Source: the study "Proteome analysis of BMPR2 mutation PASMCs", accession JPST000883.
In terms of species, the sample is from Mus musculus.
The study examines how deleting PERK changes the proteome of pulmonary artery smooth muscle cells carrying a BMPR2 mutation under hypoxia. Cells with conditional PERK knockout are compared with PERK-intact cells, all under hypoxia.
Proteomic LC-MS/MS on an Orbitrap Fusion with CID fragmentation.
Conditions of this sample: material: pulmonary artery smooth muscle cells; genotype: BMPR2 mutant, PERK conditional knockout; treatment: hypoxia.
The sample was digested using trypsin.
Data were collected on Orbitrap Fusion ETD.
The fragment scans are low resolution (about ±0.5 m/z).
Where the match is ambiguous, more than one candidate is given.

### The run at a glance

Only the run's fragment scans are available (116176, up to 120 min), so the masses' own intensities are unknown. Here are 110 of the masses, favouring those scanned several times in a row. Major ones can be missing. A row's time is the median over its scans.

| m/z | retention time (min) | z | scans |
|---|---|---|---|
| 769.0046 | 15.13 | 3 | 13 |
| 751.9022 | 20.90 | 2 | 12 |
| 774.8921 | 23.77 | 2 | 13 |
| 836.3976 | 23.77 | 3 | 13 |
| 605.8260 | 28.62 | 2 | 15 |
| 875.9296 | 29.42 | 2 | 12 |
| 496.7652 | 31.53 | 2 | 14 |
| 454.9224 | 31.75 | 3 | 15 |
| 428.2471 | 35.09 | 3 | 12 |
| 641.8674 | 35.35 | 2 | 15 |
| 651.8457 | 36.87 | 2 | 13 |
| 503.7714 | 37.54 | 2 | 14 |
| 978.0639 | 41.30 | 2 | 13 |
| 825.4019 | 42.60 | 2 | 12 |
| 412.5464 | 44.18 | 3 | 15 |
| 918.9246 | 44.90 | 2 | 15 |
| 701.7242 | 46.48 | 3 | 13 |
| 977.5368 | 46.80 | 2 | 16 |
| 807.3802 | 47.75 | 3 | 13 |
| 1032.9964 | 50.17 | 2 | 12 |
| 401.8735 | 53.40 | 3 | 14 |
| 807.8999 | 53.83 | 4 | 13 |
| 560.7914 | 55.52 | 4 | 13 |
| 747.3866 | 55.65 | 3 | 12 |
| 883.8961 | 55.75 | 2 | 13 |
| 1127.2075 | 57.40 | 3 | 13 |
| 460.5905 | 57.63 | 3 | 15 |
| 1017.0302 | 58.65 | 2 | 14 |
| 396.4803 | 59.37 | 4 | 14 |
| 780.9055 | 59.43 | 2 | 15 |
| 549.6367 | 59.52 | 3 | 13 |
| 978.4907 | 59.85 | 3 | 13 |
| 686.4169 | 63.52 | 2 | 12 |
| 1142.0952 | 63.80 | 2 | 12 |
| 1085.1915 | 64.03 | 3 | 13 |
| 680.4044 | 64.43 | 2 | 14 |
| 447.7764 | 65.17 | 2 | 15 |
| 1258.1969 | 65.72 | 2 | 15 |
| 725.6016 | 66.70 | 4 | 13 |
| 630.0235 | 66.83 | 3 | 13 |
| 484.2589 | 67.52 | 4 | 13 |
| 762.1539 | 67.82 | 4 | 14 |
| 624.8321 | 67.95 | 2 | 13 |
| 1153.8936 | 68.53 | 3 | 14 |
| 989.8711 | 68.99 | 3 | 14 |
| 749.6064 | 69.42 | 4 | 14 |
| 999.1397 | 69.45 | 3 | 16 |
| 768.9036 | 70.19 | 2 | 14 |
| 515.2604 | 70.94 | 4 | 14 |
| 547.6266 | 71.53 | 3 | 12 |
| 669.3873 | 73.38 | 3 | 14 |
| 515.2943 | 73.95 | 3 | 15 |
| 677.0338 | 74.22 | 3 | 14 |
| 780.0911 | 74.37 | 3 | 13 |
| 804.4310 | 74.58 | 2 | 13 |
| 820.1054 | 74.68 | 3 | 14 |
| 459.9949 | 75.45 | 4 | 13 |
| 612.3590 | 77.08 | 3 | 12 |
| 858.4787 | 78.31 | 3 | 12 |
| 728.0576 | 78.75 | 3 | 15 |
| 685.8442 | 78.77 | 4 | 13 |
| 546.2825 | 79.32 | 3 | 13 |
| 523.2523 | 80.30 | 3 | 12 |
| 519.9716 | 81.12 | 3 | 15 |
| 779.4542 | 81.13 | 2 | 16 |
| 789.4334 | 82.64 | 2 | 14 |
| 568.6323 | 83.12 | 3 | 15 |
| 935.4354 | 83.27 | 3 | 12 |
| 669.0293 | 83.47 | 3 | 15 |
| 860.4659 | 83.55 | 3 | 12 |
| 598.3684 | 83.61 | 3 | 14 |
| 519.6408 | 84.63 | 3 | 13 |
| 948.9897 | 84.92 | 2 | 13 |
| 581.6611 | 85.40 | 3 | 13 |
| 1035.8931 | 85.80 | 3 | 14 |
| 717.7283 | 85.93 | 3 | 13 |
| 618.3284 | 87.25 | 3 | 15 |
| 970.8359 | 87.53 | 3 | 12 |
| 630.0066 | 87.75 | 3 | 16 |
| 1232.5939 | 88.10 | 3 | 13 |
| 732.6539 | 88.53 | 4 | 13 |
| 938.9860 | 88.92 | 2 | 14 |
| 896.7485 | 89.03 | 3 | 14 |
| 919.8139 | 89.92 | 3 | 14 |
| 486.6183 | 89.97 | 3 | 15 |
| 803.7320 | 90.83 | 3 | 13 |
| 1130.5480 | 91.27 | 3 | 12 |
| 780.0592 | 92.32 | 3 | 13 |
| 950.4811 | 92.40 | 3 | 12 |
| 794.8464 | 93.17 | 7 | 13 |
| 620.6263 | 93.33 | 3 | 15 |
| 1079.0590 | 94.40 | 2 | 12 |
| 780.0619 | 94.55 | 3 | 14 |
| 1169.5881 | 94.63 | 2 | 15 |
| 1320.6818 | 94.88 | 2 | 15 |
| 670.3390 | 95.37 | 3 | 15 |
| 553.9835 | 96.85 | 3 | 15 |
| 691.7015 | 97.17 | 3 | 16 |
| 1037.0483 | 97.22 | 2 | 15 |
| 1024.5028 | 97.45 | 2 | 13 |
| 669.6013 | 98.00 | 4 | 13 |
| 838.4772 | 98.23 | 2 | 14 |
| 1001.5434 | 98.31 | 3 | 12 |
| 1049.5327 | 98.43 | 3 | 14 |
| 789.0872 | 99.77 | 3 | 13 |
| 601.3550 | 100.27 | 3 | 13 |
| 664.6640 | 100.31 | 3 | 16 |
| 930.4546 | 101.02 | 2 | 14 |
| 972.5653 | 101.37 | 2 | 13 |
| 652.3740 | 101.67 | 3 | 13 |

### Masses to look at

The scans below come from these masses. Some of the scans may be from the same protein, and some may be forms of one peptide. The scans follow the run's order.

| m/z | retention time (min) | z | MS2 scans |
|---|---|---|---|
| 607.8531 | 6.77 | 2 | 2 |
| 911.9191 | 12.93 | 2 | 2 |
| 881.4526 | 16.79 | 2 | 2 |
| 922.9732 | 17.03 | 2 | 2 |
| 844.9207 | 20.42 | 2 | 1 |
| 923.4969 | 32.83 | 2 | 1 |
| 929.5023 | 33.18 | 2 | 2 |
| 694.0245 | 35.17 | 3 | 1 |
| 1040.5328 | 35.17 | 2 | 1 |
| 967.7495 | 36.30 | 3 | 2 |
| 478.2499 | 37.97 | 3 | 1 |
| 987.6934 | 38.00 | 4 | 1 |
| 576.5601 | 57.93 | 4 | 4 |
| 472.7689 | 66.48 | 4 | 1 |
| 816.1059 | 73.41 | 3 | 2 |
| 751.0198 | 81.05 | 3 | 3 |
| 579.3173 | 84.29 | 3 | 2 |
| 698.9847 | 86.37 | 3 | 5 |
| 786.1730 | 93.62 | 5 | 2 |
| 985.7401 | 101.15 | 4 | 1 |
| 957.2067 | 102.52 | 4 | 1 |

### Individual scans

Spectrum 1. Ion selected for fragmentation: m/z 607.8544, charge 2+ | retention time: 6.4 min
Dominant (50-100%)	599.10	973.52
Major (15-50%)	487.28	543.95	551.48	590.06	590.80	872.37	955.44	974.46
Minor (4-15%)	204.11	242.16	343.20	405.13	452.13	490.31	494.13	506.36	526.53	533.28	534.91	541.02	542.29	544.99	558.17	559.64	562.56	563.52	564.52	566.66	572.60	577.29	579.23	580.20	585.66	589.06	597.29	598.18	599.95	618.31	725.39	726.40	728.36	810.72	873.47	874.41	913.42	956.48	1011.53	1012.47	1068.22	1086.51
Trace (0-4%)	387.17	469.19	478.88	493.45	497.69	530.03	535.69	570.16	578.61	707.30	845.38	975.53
Annotated peaks: y2 = 204.11, y4 = 469.19, y5 = 597.29, y6 = 725.39, y7 = 872.37, y8 = 973.52, y8^2 = 487.28, y9^2 = 551.48, b2 = 242.16, b3 = 343.20, b4 = 490.31, b5 = 618.31, b8 = 1011.53, b8^2 = 506.36, b9^2 = 534.91, y4-NH3 = 452.13, y5-H2O = 579.23, y5-NH3 = 580.20, y8-H2O = 955.44, y9-H2O^2 = 542.29, b6-H2O = 728.36, precursor-H2O^2 = 599.10, y6+i = 726.40, y7+i = 873.47, y8+i = 974.46, b8+i = 1012.47
Possible peptides:
1) IKTFKQQHGK (prob. 99%)
Source protein: Citrate synthase, mitochondrial (Cs, Q9CZU6)

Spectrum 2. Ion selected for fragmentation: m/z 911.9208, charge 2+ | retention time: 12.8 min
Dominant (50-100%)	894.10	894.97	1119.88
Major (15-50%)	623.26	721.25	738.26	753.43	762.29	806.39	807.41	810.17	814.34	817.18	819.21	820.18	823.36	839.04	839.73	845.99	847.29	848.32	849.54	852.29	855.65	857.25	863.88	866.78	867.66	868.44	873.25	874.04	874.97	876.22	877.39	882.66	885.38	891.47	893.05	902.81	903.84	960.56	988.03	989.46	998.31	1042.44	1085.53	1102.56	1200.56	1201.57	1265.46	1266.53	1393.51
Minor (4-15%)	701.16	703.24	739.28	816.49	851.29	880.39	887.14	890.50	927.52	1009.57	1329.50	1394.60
Annotated peaks: y5 = 623.26, y6 = 738.26, y7 = 851.29, y9 = 1102.56, y10 = 1265.46, y11 = 1393.51, b9 = 1085.53, b10 = 1200.56, b11 = 1329.50, b14^2 = 839.04, b6-H2O = 703.24, b6 or y6-NH3 = 721.25, precursor-H2O^2 = 902.81, precursor-NH3^2 = 903.84, y6+i = 739.28, b10+i = 1201.57, y10+i = 1266.53, y11+i = 1394.60
Possible peptides:
1) GKDEKYNHIDESEMK (prob. 99%)
Source protein: Heat shock protein 105 kDa (Hsph1, Q61699)

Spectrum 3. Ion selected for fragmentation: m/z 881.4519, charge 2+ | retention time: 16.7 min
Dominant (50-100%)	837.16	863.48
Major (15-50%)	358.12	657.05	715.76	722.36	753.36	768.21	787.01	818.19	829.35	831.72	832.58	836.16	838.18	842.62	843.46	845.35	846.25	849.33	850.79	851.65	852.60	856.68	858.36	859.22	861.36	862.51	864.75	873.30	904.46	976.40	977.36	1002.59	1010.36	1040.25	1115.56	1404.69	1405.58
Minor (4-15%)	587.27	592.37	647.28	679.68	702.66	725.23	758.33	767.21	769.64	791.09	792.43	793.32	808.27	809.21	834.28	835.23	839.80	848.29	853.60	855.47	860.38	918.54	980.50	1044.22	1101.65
Annotated peaks: y4 = 358.12, y6 = 587.27, y10 = 1002.59, y11 = 1115.56, b7 = 647.28, b14 = 1404.69, b14+i = 1405.58
Possible peptides:
1) STGADSKIQSTVTQPGGK (prob. 90%)
Source protein: BOS complex subunit NOMO1 (Nomo1, Q6GQT9)

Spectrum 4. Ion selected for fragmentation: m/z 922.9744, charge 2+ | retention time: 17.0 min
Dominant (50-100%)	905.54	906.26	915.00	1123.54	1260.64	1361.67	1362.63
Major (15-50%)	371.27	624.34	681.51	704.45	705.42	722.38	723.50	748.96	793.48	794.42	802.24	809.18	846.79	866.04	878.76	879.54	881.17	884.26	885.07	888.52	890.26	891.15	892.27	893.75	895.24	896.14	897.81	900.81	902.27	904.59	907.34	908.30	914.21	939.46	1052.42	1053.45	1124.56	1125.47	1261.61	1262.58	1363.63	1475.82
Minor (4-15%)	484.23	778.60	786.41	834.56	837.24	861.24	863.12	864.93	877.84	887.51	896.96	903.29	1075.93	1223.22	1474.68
Annotated peaks: y5 = 624.34, y6 = 723.50, y9 = 1052.42, y10 = 1123.54, y11 = 1260.64, y12 = 1361.67, y12^2 = 681.51, y13 = 1474.68, y15^2 = 866.04, b3 = 371.27, b4 = 484.23, b6 = 722.38, b7 = 793.48, y6-H2O or b6-NH3 = 705.42, precursor-H2O^2 = 914.21, b7+i = 794.42, y10+i = 1124.56, y11+i = 1261.61, y12+i = 1362.63
Possible peptides:
1) NQQITHANNTVSSFKR (prob. 99%)
Source protein: Heat shock protein 105 kDa (Hsph1, Q61699)

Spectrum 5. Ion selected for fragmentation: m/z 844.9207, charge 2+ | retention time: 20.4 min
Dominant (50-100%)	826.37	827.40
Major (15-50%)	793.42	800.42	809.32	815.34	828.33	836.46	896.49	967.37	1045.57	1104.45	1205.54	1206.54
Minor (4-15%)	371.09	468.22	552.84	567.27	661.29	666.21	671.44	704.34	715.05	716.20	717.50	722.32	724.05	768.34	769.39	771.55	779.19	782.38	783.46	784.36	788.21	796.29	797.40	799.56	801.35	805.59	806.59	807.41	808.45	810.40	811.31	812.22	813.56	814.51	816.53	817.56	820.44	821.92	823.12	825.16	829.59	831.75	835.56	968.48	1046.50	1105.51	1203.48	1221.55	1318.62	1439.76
Against scan 4, the neutral mass is about 156.11 Da lighter. Shared peaks include scan 4's b3, b6 and b7. Shifted by that mass: that scan's y5 to 468.22 (y4 here), y9 to 896.49 (y8 here), y10 to 967.37 (y9 here), y11 to 1104.45 (y10 here), y12 to 1205.54 (y11 here).
Annotated peaks: y4 = 468.22, y7 = 782.38, y8 = 896.49, y9 = 967.37, y10 = 1104.45, y11 = 1205.54, y12 = 1318.62, y13^2 = 724.05, b3 = 371.09, b6 = 722.32, b7 = 793.42, b11 = 1221.55, b6-H2O = 704.34, b11-H2O = 1203.48, y5 or b5-H2O = 567.27, y9+i = 968.48, y11+i = 1206.54
Possible peptides:
1) NQQITHANNTVSSFK (prob. 99%)
Source protein: Heat shock protein 105 kDa (Hsph1, Q61699)

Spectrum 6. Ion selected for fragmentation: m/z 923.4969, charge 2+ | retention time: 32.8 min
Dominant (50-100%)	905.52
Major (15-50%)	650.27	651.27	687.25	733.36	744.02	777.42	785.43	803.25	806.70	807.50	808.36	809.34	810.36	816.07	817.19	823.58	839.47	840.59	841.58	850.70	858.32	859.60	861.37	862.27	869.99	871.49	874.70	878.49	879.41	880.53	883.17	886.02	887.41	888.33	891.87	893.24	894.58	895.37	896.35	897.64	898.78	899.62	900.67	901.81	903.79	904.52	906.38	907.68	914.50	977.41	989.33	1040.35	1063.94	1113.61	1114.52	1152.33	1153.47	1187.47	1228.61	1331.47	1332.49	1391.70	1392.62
Annotated peaks: y7 = 840.59, y9 = 1113.61, y10 = 1228.61, y11 = 1391.70, y13^2 = 817.19, b6 = 733.36, b14^2 = 850.70, precursor-H2O^2 = 914.50, y9+i = 1114.52, y11+i = 1392.62
Possible peptides:
1) VNLKYDSWHKEVLSK (prob. 99%)
Source protein: Cytoplasmic dynein 1 heavy chain 1 (Dync1h1, Q9JHU4)

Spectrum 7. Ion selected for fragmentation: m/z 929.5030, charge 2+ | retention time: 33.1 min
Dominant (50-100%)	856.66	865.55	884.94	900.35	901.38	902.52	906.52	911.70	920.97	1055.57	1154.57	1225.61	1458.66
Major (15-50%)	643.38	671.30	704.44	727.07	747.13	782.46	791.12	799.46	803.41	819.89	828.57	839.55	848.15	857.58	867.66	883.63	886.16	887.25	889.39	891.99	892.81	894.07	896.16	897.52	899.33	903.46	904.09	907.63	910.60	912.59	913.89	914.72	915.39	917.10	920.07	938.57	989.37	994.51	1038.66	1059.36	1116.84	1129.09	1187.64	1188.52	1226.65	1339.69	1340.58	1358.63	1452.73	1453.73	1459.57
Annotated peaks: y6 = 704.44, y7 = 803.41, y9 = 1059.36, y10 = 1187.64, y13 = 1458.66, b6 = 671.30, b7 = 799.46, b9 = 1055.57, b10 = 1154.57, b11 = 1225.61, b12 = 1339.69, b13 = 1452.73, b13^2 = 727.07, a6 = 643.38, b11+i = 1226.65, b13+i = 1453.73, y13+i = 1459.57
Possible peptides:
1) RKDSAIQQQVANLQMK (prob. 99%)
Source protein: Cytoplasmic dynein 1 heavy chain 1 (Dync1h1, Q9JHU4)

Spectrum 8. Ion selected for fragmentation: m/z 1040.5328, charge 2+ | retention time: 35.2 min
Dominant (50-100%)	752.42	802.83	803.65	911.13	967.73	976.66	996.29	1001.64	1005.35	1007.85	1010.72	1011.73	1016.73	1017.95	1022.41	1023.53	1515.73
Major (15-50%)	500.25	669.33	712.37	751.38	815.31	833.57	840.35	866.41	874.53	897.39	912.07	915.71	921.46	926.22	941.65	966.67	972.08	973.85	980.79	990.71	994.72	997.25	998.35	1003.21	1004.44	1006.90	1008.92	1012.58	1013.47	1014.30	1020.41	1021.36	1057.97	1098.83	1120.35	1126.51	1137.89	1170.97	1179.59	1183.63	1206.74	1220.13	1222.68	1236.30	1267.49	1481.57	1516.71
Annotated peaks: y9 = 1126.51, y10 = 1183.63, y13 = 1481.57, b4 = 500.25, b6 = 712.37, b8 = 897.39, b7-H2O = 751.38
Possible peptides:
1) RVEDVLGKGWENHVEGQK (prob. 90%)
Source protein: Cytoplasmic dynein 1 heavy chain 1 (Dync1h1, Q9JHU4)

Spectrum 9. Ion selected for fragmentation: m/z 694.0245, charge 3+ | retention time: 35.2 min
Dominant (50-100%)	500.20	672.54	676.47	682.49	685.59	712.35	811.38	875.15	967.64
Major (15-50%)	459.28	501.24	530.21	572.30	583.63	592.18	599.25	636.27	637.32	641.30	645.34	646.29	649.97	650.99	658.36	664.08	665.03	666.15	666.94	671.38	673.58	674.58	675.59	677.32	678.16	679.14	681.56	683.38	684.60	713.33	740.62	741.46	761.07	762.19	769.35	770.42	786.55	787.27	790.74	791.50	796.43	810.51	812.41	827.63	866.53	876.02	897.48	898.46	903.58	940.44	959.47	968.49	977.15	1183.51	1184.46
The same neutral mass as scan 8, at another charge and at about the same time. The peaks in common include that scan's b4, b6, b8 and y10.
Annotated peaks: y7 = 811.38, y8 = 940.44, y10 = 1183.51, y10^2 = 592.18, y12^2 = 684.60, y14^2 = 790.74, b4 = 500.20, b5 = 599.25, b6 = 712.35, b7 = 769.35, b8 = 897.48, b13^2 = 761.07, b14^2 = 810.51, b15^2 = 875.15, b16^2 = 903.58, b17^2 = 967.64, b4+i = 501.24, b6+i = 713.33, b7+i = 770.42, y7+i = 812.41, b8+i = 898.46, y10+i = 1184.46
Possible peptides:
1) RVEDVLGKGWENHVEGQK (prob. 99%)
Source protein: Cytoplasmic dynein 1 heavy chain 1 (Dync1h1, Q9JHU4)

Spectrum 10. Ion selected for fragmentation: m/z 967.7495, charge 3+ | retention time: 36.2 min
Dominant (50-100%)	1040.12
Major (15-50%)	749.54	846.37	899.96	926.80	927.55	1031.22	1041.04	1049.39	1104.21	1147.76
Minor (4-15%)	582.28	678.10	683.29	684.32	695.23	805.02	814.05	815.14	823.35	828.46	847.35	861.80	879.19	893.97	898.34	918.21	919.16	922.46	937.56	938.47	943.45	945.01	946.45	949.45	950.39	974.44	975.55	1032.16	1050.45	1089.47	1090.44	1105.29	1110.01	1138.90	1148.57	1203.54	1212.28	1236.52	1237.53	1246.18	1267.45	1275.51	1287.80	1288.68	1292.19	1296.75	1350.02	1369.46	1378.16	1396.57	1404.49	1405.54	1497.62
Annotated peaks: y5 = 582.28, y6 = 683.29, y7 = 846.37, y8 = 974.44, y9 = 1089.47, y10 = 1236.52, y11 = 1396.57, y12 = 1497.62, y12^2 = 749.54, y13^2 = 814.05, y15^2 = 926.80, y17^2 = 1040.12, y18^2 = 1104.21, y19^2 = 1147.76, y20^2 = 1212.28, y21^2 = 1292.19, y21^3 = 861.80, y22^3 = 899.96, b6 = 695.23, b7 = 823.35, b9 = 1049.39, b11 = 1275.51, b12 = 1404.49, b18^2 = 1110.01, b21^2 = 1246.18, b23^2 = 1378.16, b6-NH3 = 678.10, y6+i = 684.32, y7+i = 847.35, y8+i = 975.55, b9+i = 1050.45, y9+i = 1090.44, y10+i = 1237.53, b12+i = 1405.54
Possible peptides:
1) GFNC[Carbamidomethyl]ESKPEPEETC[Carbamidomethyl]FDKYTGNTYK (prob. 99%)
Source protein: Fibronectin (Fn1, P11276)

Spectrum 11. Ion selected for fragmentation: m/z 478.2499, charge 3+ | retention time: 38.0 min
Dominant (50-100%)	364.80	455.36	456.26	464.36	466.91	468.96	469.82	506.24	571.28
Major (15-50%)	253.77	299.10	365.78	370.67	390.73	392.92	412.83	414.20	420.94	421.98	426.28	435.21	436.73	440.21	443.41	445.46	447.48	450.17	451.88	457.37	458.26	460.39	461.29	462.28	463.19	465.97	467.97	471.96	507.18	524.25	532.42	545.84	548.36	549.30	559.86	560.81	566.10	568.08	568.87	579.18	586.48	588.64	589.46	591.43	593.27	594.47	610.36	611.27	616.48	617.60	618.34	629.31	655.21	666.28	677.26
Annotated peaks: y4 = 506.24, y5 = 666.28, b8^2 = 464.36, b10^2 = 586.48, y4+i = 507.18
Possible peptides:
1) VIRVDPSC[Carbamidomethyl]PFSR (prob. 90%)
Source protein: Protein mono-ADP-ribosyltransferase PARP3 (Parp3, Q3ULW8)

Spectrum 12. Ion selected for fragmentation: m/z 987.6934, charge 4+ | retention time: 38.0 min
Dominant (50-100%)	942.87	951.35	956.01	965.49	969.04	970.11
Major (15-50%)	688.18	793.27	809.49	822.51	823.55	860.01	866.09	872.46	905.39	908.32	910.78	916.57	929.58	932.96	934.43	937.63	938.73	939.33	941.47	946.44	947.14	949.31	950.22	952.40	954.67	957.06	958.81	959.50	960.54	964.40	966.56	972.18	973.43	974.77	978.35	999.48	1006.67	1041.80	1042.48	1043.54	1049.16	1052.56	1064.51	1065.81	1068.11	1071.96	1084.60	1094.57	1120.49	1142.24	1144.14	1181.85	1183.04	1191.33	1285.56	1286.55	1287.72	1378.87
Annotated peaks: y7 = 908.32, y8 = 965.49, y9 = 1064.51, y16^2 = 946.44, y18^2 = 1068.11, b16^2 = 964.40, y6 or b20^3 = 793.27, y8+i = 966.56
Possible peptides:
1) GFNC[Carbamidomethyl]ESKPEPEETC[Carbamidomethyl]FDKYTGNTYKVGDTYERPK at M+1 (prob. 75%)
2) GFNC[Carbamidomethyl]ESKPEPEETC[Carbamidomethyl]FDKYTGN[Deamidated]TYKVGDTYERPK (prob. 5%)
3) another sequence or form (prob. 20%)
A deamidated peptide is hard to tell from a heavier isotope of the unmodified one.
Source protein: Fibronectin (Fn1, P11276), if the peptide is right

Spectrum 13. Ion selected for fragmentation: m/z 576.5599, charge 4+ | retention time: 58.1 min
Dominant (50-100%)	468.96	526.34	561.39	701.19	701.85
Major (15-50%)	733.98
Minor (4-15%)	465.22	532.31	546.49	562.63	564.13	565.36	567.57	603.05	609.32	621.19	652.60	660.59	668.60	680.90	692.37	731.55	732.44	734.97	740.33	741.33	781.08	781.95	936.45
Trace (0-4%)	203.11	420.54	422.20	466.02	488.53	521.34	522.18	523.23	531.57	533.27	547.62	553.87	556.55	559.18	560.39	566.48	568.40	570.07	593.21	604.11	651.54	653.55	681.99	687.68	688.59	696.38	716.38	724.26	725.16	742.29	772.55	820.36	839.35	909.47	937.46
Annotated peaks: y5 = 521.34, y11^2 = 603.05, y13^2 = 733.98, b4 = 561.39, b5 = 724.26, b7 = 936.45, b7^2 = 468.96, b7+i = 937.46
Possible peptides:
1) YIQRYLVYAILWSLSGDSR (prob. 80%)
2) another sequence or form (prob. 20%)
Source protein: Cytoplasmic dynein 1 heavy chain 1 (Dync1h1, Q9JHU4), if the peptide is right

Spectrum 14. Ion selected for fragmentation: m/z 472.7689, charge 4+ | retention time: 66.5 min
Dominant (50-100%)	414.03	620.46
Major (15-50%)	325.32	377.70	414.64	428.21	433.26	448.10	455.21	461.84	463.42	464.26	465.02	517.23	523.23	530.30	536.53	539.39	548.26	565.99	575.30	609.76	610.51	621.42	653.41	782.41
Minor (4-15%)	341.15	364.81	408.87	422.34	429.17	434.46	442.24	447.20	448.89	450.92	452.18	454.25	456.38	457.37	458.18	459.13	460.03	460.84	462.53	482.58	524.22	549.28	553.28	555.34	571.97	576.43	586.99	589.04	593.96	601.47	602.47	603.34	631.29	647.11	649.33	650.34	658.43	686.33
Annotated peaks: y10^2 = 536.53, y11^2 = 571.97, y12^2 = 620.46, y12^3 = 414.03, b5 = 548.26, b6 = 649.33, b10^2 = 523.23, b12^2 = 601.47
Possible peptides:
1) TFVSITPAEVGVLVGKDR (prob. 90%)
Source protein: Profilin-1 (Pfn1, P62962)

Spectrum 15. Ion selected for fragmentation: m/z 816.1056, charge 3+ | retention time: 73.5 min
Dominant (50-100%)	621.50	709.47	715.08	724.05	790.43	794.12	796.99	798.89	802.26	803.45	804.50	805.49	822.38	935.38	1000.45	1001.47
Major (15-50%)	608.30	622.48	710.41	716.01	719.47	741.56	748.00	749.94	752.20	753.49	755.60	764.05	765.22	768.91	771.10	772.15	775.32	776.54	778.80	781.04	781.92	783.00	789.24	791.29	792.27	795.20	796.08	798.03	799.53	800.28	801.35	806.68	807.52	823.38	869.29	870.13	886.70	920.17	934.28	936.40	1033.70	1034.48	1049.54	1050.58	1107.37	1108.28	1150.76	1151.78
Annotated peaks: y5 = 608.30, y6 = 709.47, y7 = 822.38, y8 = 935.38, y9 = 1049.54, y13^2 = 724.05, b9 = 1000.45, b16^2 = 869.29, b17^2 = 920.17, b19^2 = 1033.70, b21^2 = 1150.76, y21-H2O^3 = 776.54, y6+i = 710.41, y7+i = 823.38, y8+i = 936.40, b9+i = 1001.47, y9+i = 1050.58
Possible peptides:
1) TVVKPC[Carbamidomethyl]SLDPATQNLITNIFSK (prob. 99%)
Source protein: Protein mono-ADP-ribosyltransferase PARP3 (Parp3, Q3ULW8)

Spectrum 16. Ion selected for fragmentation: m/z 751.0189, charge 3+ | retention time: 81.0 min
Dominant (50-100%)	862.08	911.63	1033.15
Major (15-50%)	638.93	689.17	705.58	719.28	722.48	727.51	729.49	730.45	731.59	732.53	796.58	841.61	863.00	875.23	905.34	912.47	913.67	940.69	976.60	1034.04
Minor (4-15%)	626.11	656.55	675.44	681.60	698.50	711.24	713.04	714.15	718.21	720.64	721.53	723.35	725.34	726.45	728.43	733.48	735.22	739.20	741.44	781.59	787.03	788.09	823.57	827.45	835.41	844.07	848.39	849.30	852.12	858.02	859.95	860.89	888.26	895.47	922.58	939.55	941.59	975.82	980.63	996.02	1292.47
Annotated peaks: y11^2 = 638.93, y13^2 = 796.58, y14^2 = 862.08, y15^2 = 911.63, y17^2 = 1033.15, b16^2 = 939.55
Possible peptides:
1) SVNEVMEWMNNVMNAQAKR (prob. 90%)
Source protein: Heat shock protein 105 kDa (Hsph1, Q61699)

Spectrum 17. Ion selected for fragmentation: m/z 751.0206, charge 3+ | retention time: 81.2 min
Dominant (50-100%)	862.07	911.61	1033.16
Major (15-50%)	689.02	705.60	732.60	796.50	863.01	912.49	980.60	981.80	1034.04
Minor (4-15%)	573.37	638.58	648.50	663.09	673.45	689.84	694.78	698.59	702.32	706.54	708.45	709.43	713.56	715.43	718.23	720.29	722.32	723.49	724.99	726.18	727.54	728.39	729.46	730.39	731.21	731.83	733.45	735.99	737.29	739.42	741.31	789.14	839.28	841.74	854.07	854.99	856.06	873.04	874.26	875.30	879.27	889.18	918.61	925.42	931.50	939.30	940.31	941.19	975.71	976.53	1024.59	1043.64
The same precursor as scan 16 and at about the same time. Shared peaks include scan 16's y13^2, y14^2, y15^2 and y17^2.
Annotated peaks: y12^2 = 731.83, y13^2 = 796.50, y14^2 = 862.07, y15^2 = 911.61, y17^2 = 1033.16, y5 or y10^2 = 573.37
Possible peptides:
1) SVNEVMEWMNNVMNAQAKR (prob. 90%)
Source protein: Heat shock protein 105 kDa (Hsph1, Q61699)

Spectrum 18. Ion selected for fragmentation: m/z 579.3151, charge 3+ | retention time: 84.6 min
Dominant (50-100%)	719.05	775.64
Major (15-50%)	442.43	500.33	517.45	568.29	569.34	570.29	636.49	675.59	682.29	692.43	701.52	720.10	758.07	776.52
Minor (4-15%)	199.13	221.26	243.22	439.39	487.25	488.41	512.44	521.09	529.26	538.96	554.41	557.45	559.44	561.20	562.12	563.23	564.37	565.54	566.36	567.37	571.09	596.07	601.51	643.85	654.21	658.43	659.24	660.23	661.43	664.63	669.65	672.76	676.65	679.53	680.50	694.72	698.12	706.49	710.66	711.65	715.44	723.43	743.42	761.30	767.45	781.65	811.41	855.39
Annotated peaks: y14^2 = 719.05, b13^2 = 675.59, b6-H2O = 570.29, y15^3 or b15^3 = 517.45, y15^2 or b15^2 = 775.64
Possible peptides:
1) SVLNSSKHPGLQTLSAP (prob. 70%)
2) GELSGDFEKLMLAVVK (prob. 5%)
3) another sequence or form (prob. 25%)
The evidence is split between these peptides.
Source protein: Lectin-like transmembrane protein (Klra17, Q588F5), if the peptide is right

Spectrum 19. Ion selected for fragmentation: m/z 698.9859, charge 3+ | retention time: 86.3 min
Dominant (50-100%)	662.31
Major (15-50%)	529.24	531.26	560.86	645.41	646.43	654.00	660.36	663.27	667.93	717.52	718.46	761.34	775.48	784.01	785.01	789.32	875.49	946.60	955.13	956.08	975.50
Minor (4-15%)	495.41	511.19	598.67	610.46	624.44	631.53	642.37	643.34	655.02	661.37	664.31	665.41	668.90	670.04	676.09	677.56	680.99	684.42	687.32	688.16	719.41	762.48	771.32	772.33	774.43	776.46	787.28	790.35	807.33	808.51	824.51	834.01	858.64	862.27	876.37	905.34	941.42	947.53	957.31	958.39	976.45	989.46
Against scan 16, the neutral mass is about 156.10 Da lighter. Moved by the same mass, divided by the ion's charge: that scan's y11^2 to 560.86 (y10^2 here), y13^2 to 718.46 (y12^2 here), y14^2 to 784.01 (y13^2 here), y17^2 to 955.13 (y16^2 here).
Annotated peaks: y5 = 531.26, y6 = 662.31, y7 = 761.34, y9 = 989.46, y9^2 = 495.41, y10^2 = 560.86, y11^2 = 654.00, y12^2 = 718.46, y13^2 = 784.01, y16^2 = 955.13, b5 = 529.24, b6 = 660.36, b7 = 789.32, b11^2 = 667.93, b12^2 = 717.52, y14-H2O^2 = 824.51, b5-H2O = 511.19, b7-H2O = 771.32, b7-NH3 = 772.33, y8 or b15^2 = 875.49, y6+i = 663.27, y7+i = 762.48, b7+i = 790.35
Possible peptides:
1) SVNEVMEWMNNVMNAQAK (prob. 99%)
Source protein: Heat shock protein 105 kDa (Hsph1, Q61699)

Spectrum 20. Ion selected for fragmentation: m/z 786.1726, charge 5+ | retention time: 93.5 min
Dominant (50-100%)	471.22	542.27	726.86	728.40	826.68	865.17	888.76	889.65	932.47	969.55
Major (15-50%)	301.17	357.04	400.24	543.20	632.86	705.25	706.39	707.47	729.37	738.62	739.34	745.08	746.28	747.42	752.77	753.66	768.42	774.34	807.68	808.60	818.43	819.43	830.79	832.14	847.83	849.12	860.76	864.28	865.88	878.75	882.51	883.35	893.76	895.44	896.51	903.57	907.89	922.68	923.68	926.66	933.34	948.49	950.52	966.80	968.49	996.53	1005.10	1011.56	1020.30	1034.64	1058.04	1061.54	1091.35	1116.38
Annotated peaks: y3 = 301.17, y4 = 400.24, y7 = 728.40, y10 = 1011.56, y23^3 = 807.68, y24^3 = 826.68, y26^3 = 888.76, y27^3 = 932.47, b3 = 357.04, b6 = 705.25, b7 = 818.43, b9 = 1020.30, b4 or y5 = 471.22, y6 or b5 = 542.27, y7+i = 729.37
Possible peptides:
1) [Acetyl]-AGWNAYIDSLMADGTC[Carbamidomethyl]QDAAIVGYKDSPSVWAAVPGK (prob. 99%)
Source protein: Profilin-1 (Pfn1, P62962)

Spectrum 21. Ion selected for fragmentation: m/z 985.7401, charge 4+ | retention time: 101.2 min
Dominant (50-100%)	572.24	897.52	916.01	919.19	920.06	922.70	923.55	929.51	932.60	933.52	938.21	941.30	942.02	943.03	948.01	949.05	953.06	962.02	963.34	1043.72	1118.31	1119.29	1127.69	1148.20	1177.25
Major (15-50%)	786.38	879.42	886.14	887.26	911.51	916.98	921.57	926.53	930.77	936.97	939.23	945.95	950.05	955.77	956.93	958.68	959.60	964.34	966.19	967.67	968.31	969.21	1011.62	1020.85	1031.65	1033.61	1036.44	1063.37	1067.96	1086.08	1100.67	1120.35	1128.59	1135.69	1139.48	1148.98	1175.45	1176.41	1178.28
Annotated peaks: y5 = 572.24, y7 = 786.38, y19^2 = 1063.37, y20^2 = 1127.69, y21^2 = 1177.25, b10 = 1175.45
Possible peptides:
1) QWIVFDGDVDPEWVENLNSVLDDNKLLTLPNGER (prob. 60%)
2) another sequence or form (prob. 40%)
Source protein: Cytoplasmic dynein 1 heavy chain 1 (Dync1h1, Q9JHU4), if the peptide is right

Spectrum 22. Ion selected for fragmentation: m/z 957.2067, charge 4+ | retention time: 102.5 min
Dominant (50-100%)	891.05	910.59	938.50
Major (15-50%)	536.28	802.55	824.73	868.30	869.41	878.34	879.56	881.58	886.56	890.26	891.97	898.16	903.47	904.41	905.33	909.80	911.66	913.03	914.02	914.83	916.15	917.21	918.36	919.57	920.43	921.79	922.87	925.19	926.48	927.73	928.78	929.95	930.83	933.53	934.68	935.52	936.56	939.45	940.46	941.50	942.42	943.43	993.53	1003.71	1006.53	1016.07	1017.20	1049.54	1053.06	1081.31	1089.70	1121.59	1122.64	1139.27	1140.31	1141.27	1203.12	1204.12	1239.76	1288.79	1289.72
Annotated peaks: y4 = 536.28, y7 = 878.34, y9 = 1121.59, b18^2 = 1016.07, b19^2 = 1089.70, b20^2 = 1139.27, b23^2 = 1288.79, y8 or b10 = 993.53
Possible peptides:
1) ATPPQIVN[Deamidated]GNHYC[Carbamidomethyl]GDYELFVEAVEQDTLQEFLK (prob. 55%)
2) ATPPQIVNGN[Deamidated]HYC[Carbamidomethyl]GDYELFVEAVEQDTLQEFLK (prob. 10%)
3) ATPPQ[Deamidated]IVNGNHYC[Carbamidomethyl]GDYELFVEAVEQDTLQEFLK (prob. 5%)
4) another sequence or form (prob. 30%)
Localization is not certain.
Source protein: SH3 domain-binding glutamic acid-rich-like protein 3 (Sh3bgrl3, Q91VW3), if the peptide is right

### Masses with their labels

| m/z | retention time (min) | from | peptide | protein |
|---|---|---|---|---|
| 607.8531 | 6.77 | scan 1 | IKTFKQQHGK | Cs |
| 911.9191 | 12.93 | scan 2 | GKDEKYNHIDESEMK | Hsph1 |
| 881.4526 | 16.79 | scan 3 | STGADSKIQSTVTQPGGK | Nomo1 |
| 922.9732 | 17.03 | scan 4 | NQQITHANNTVSSFKR | Hsph1 |
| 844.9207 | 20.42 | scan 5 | NQQITHANNTVSSFK | Hsph1 |
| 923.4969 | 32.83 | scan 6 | VNLKYDSWHKEVLSK | Dync1h1 |
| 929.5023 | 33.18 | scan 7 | RKDSAIQQQVANLQMK | Dync1h1 |
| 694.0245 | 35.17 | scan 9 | RVEDVLGKGWENHVEGQK | Dync1h1 |
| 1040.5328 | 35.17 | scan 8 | RVEDVLGKGWENHVEGQK | Dync1h1 |
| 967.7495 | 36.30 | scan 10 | GFNC[Carbamidomethyl]ESKPEPEETC[Carbamidomethyl]FDKYTGNTYK | Fn1 |
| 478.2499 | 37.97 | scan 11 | VIRVDPSC[Carbamidomethyl]PFSR | Parp3 |
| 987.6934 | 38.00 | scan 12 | GFNC[Carbamidomethyl]ESKPEPEETC[Carbamidomethyl]FDKYTGNTYKVGDTYERPK at M+1 (uncertain) | Fn1, if the peptide is right |
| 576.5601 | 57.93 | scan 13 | YIQRYLVYAILWSLSGDSR (uncertain) | Dync1h1, if the peptide is right |
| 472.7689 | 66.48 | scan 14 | TFVSITPAEVGVLVGKDR | Pfn1 |
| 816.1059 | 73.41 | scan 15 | TVVKPC[Carbamidomethyl]SLDPATQNLITNIFSK | Parp3 |
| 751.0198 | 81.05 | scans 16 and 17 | SVNEVMEWMNNVMNAQAKR | Hsph1 |
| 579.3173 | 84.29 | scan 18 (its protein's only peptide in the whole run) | SVLNSSKHPGLQTLSAP (uncertain) | Klra17, if the peptide is right (rests on one peptide) |
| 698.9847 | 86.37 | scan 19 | SVNEVMEWMNNVMNAQAK | Hsph1 |
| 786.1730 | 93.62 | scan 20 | [Acetyl]-AGWNAYIDSLMADGTC[Carbamidomethyl]QDAAIVGYKDSPSVWAAVPGK | Pfn1 |
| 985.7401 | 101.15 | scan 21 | QWIVFDGDVDPEWVENLNSVLDDNKLLTLPNGER (uncertain) | Dync1h1, if the peptide is right |
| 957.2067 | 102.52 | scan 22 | ATPPQIVN[Deamidated]GNHYC[Carbamidomethyl]GDYELFVEAVEQDTLQEFLK (uncertain) | Sh3bgrl3, if the peptide is right |

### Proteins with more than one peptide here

- Scans 2, 4, 5, 16, 17 and 19: 5 peptides of Heat shock protein 105 kDa (Hsph1, Q61699). These scans cover residues 54-69, 736-750 and 755-773 of its 858 residues.
- Scans 6, 7, 8 and 9: 3 peptides of Cytoplasmic dynein 1 heavy chain 1 (Dync1h1, Q9JHU4). These scans cover residues 662-679, 1114-1128 and 1225-1240 of its 4644 residues. Scans 13 and 21 may belong here too.
- Scans 11 and 15: 2 peptides of Protein mono-ADP-ribosyltransferase PARP3 (Parp3, Q3ULW8). These scans cover residues 43-54 and 177-198 of its 533 residues.
- Scans 14 and 20: 2 peptides of Profilin-1 (Pfn1, P62962). These scans cover residues 2-56 of its 140 residues.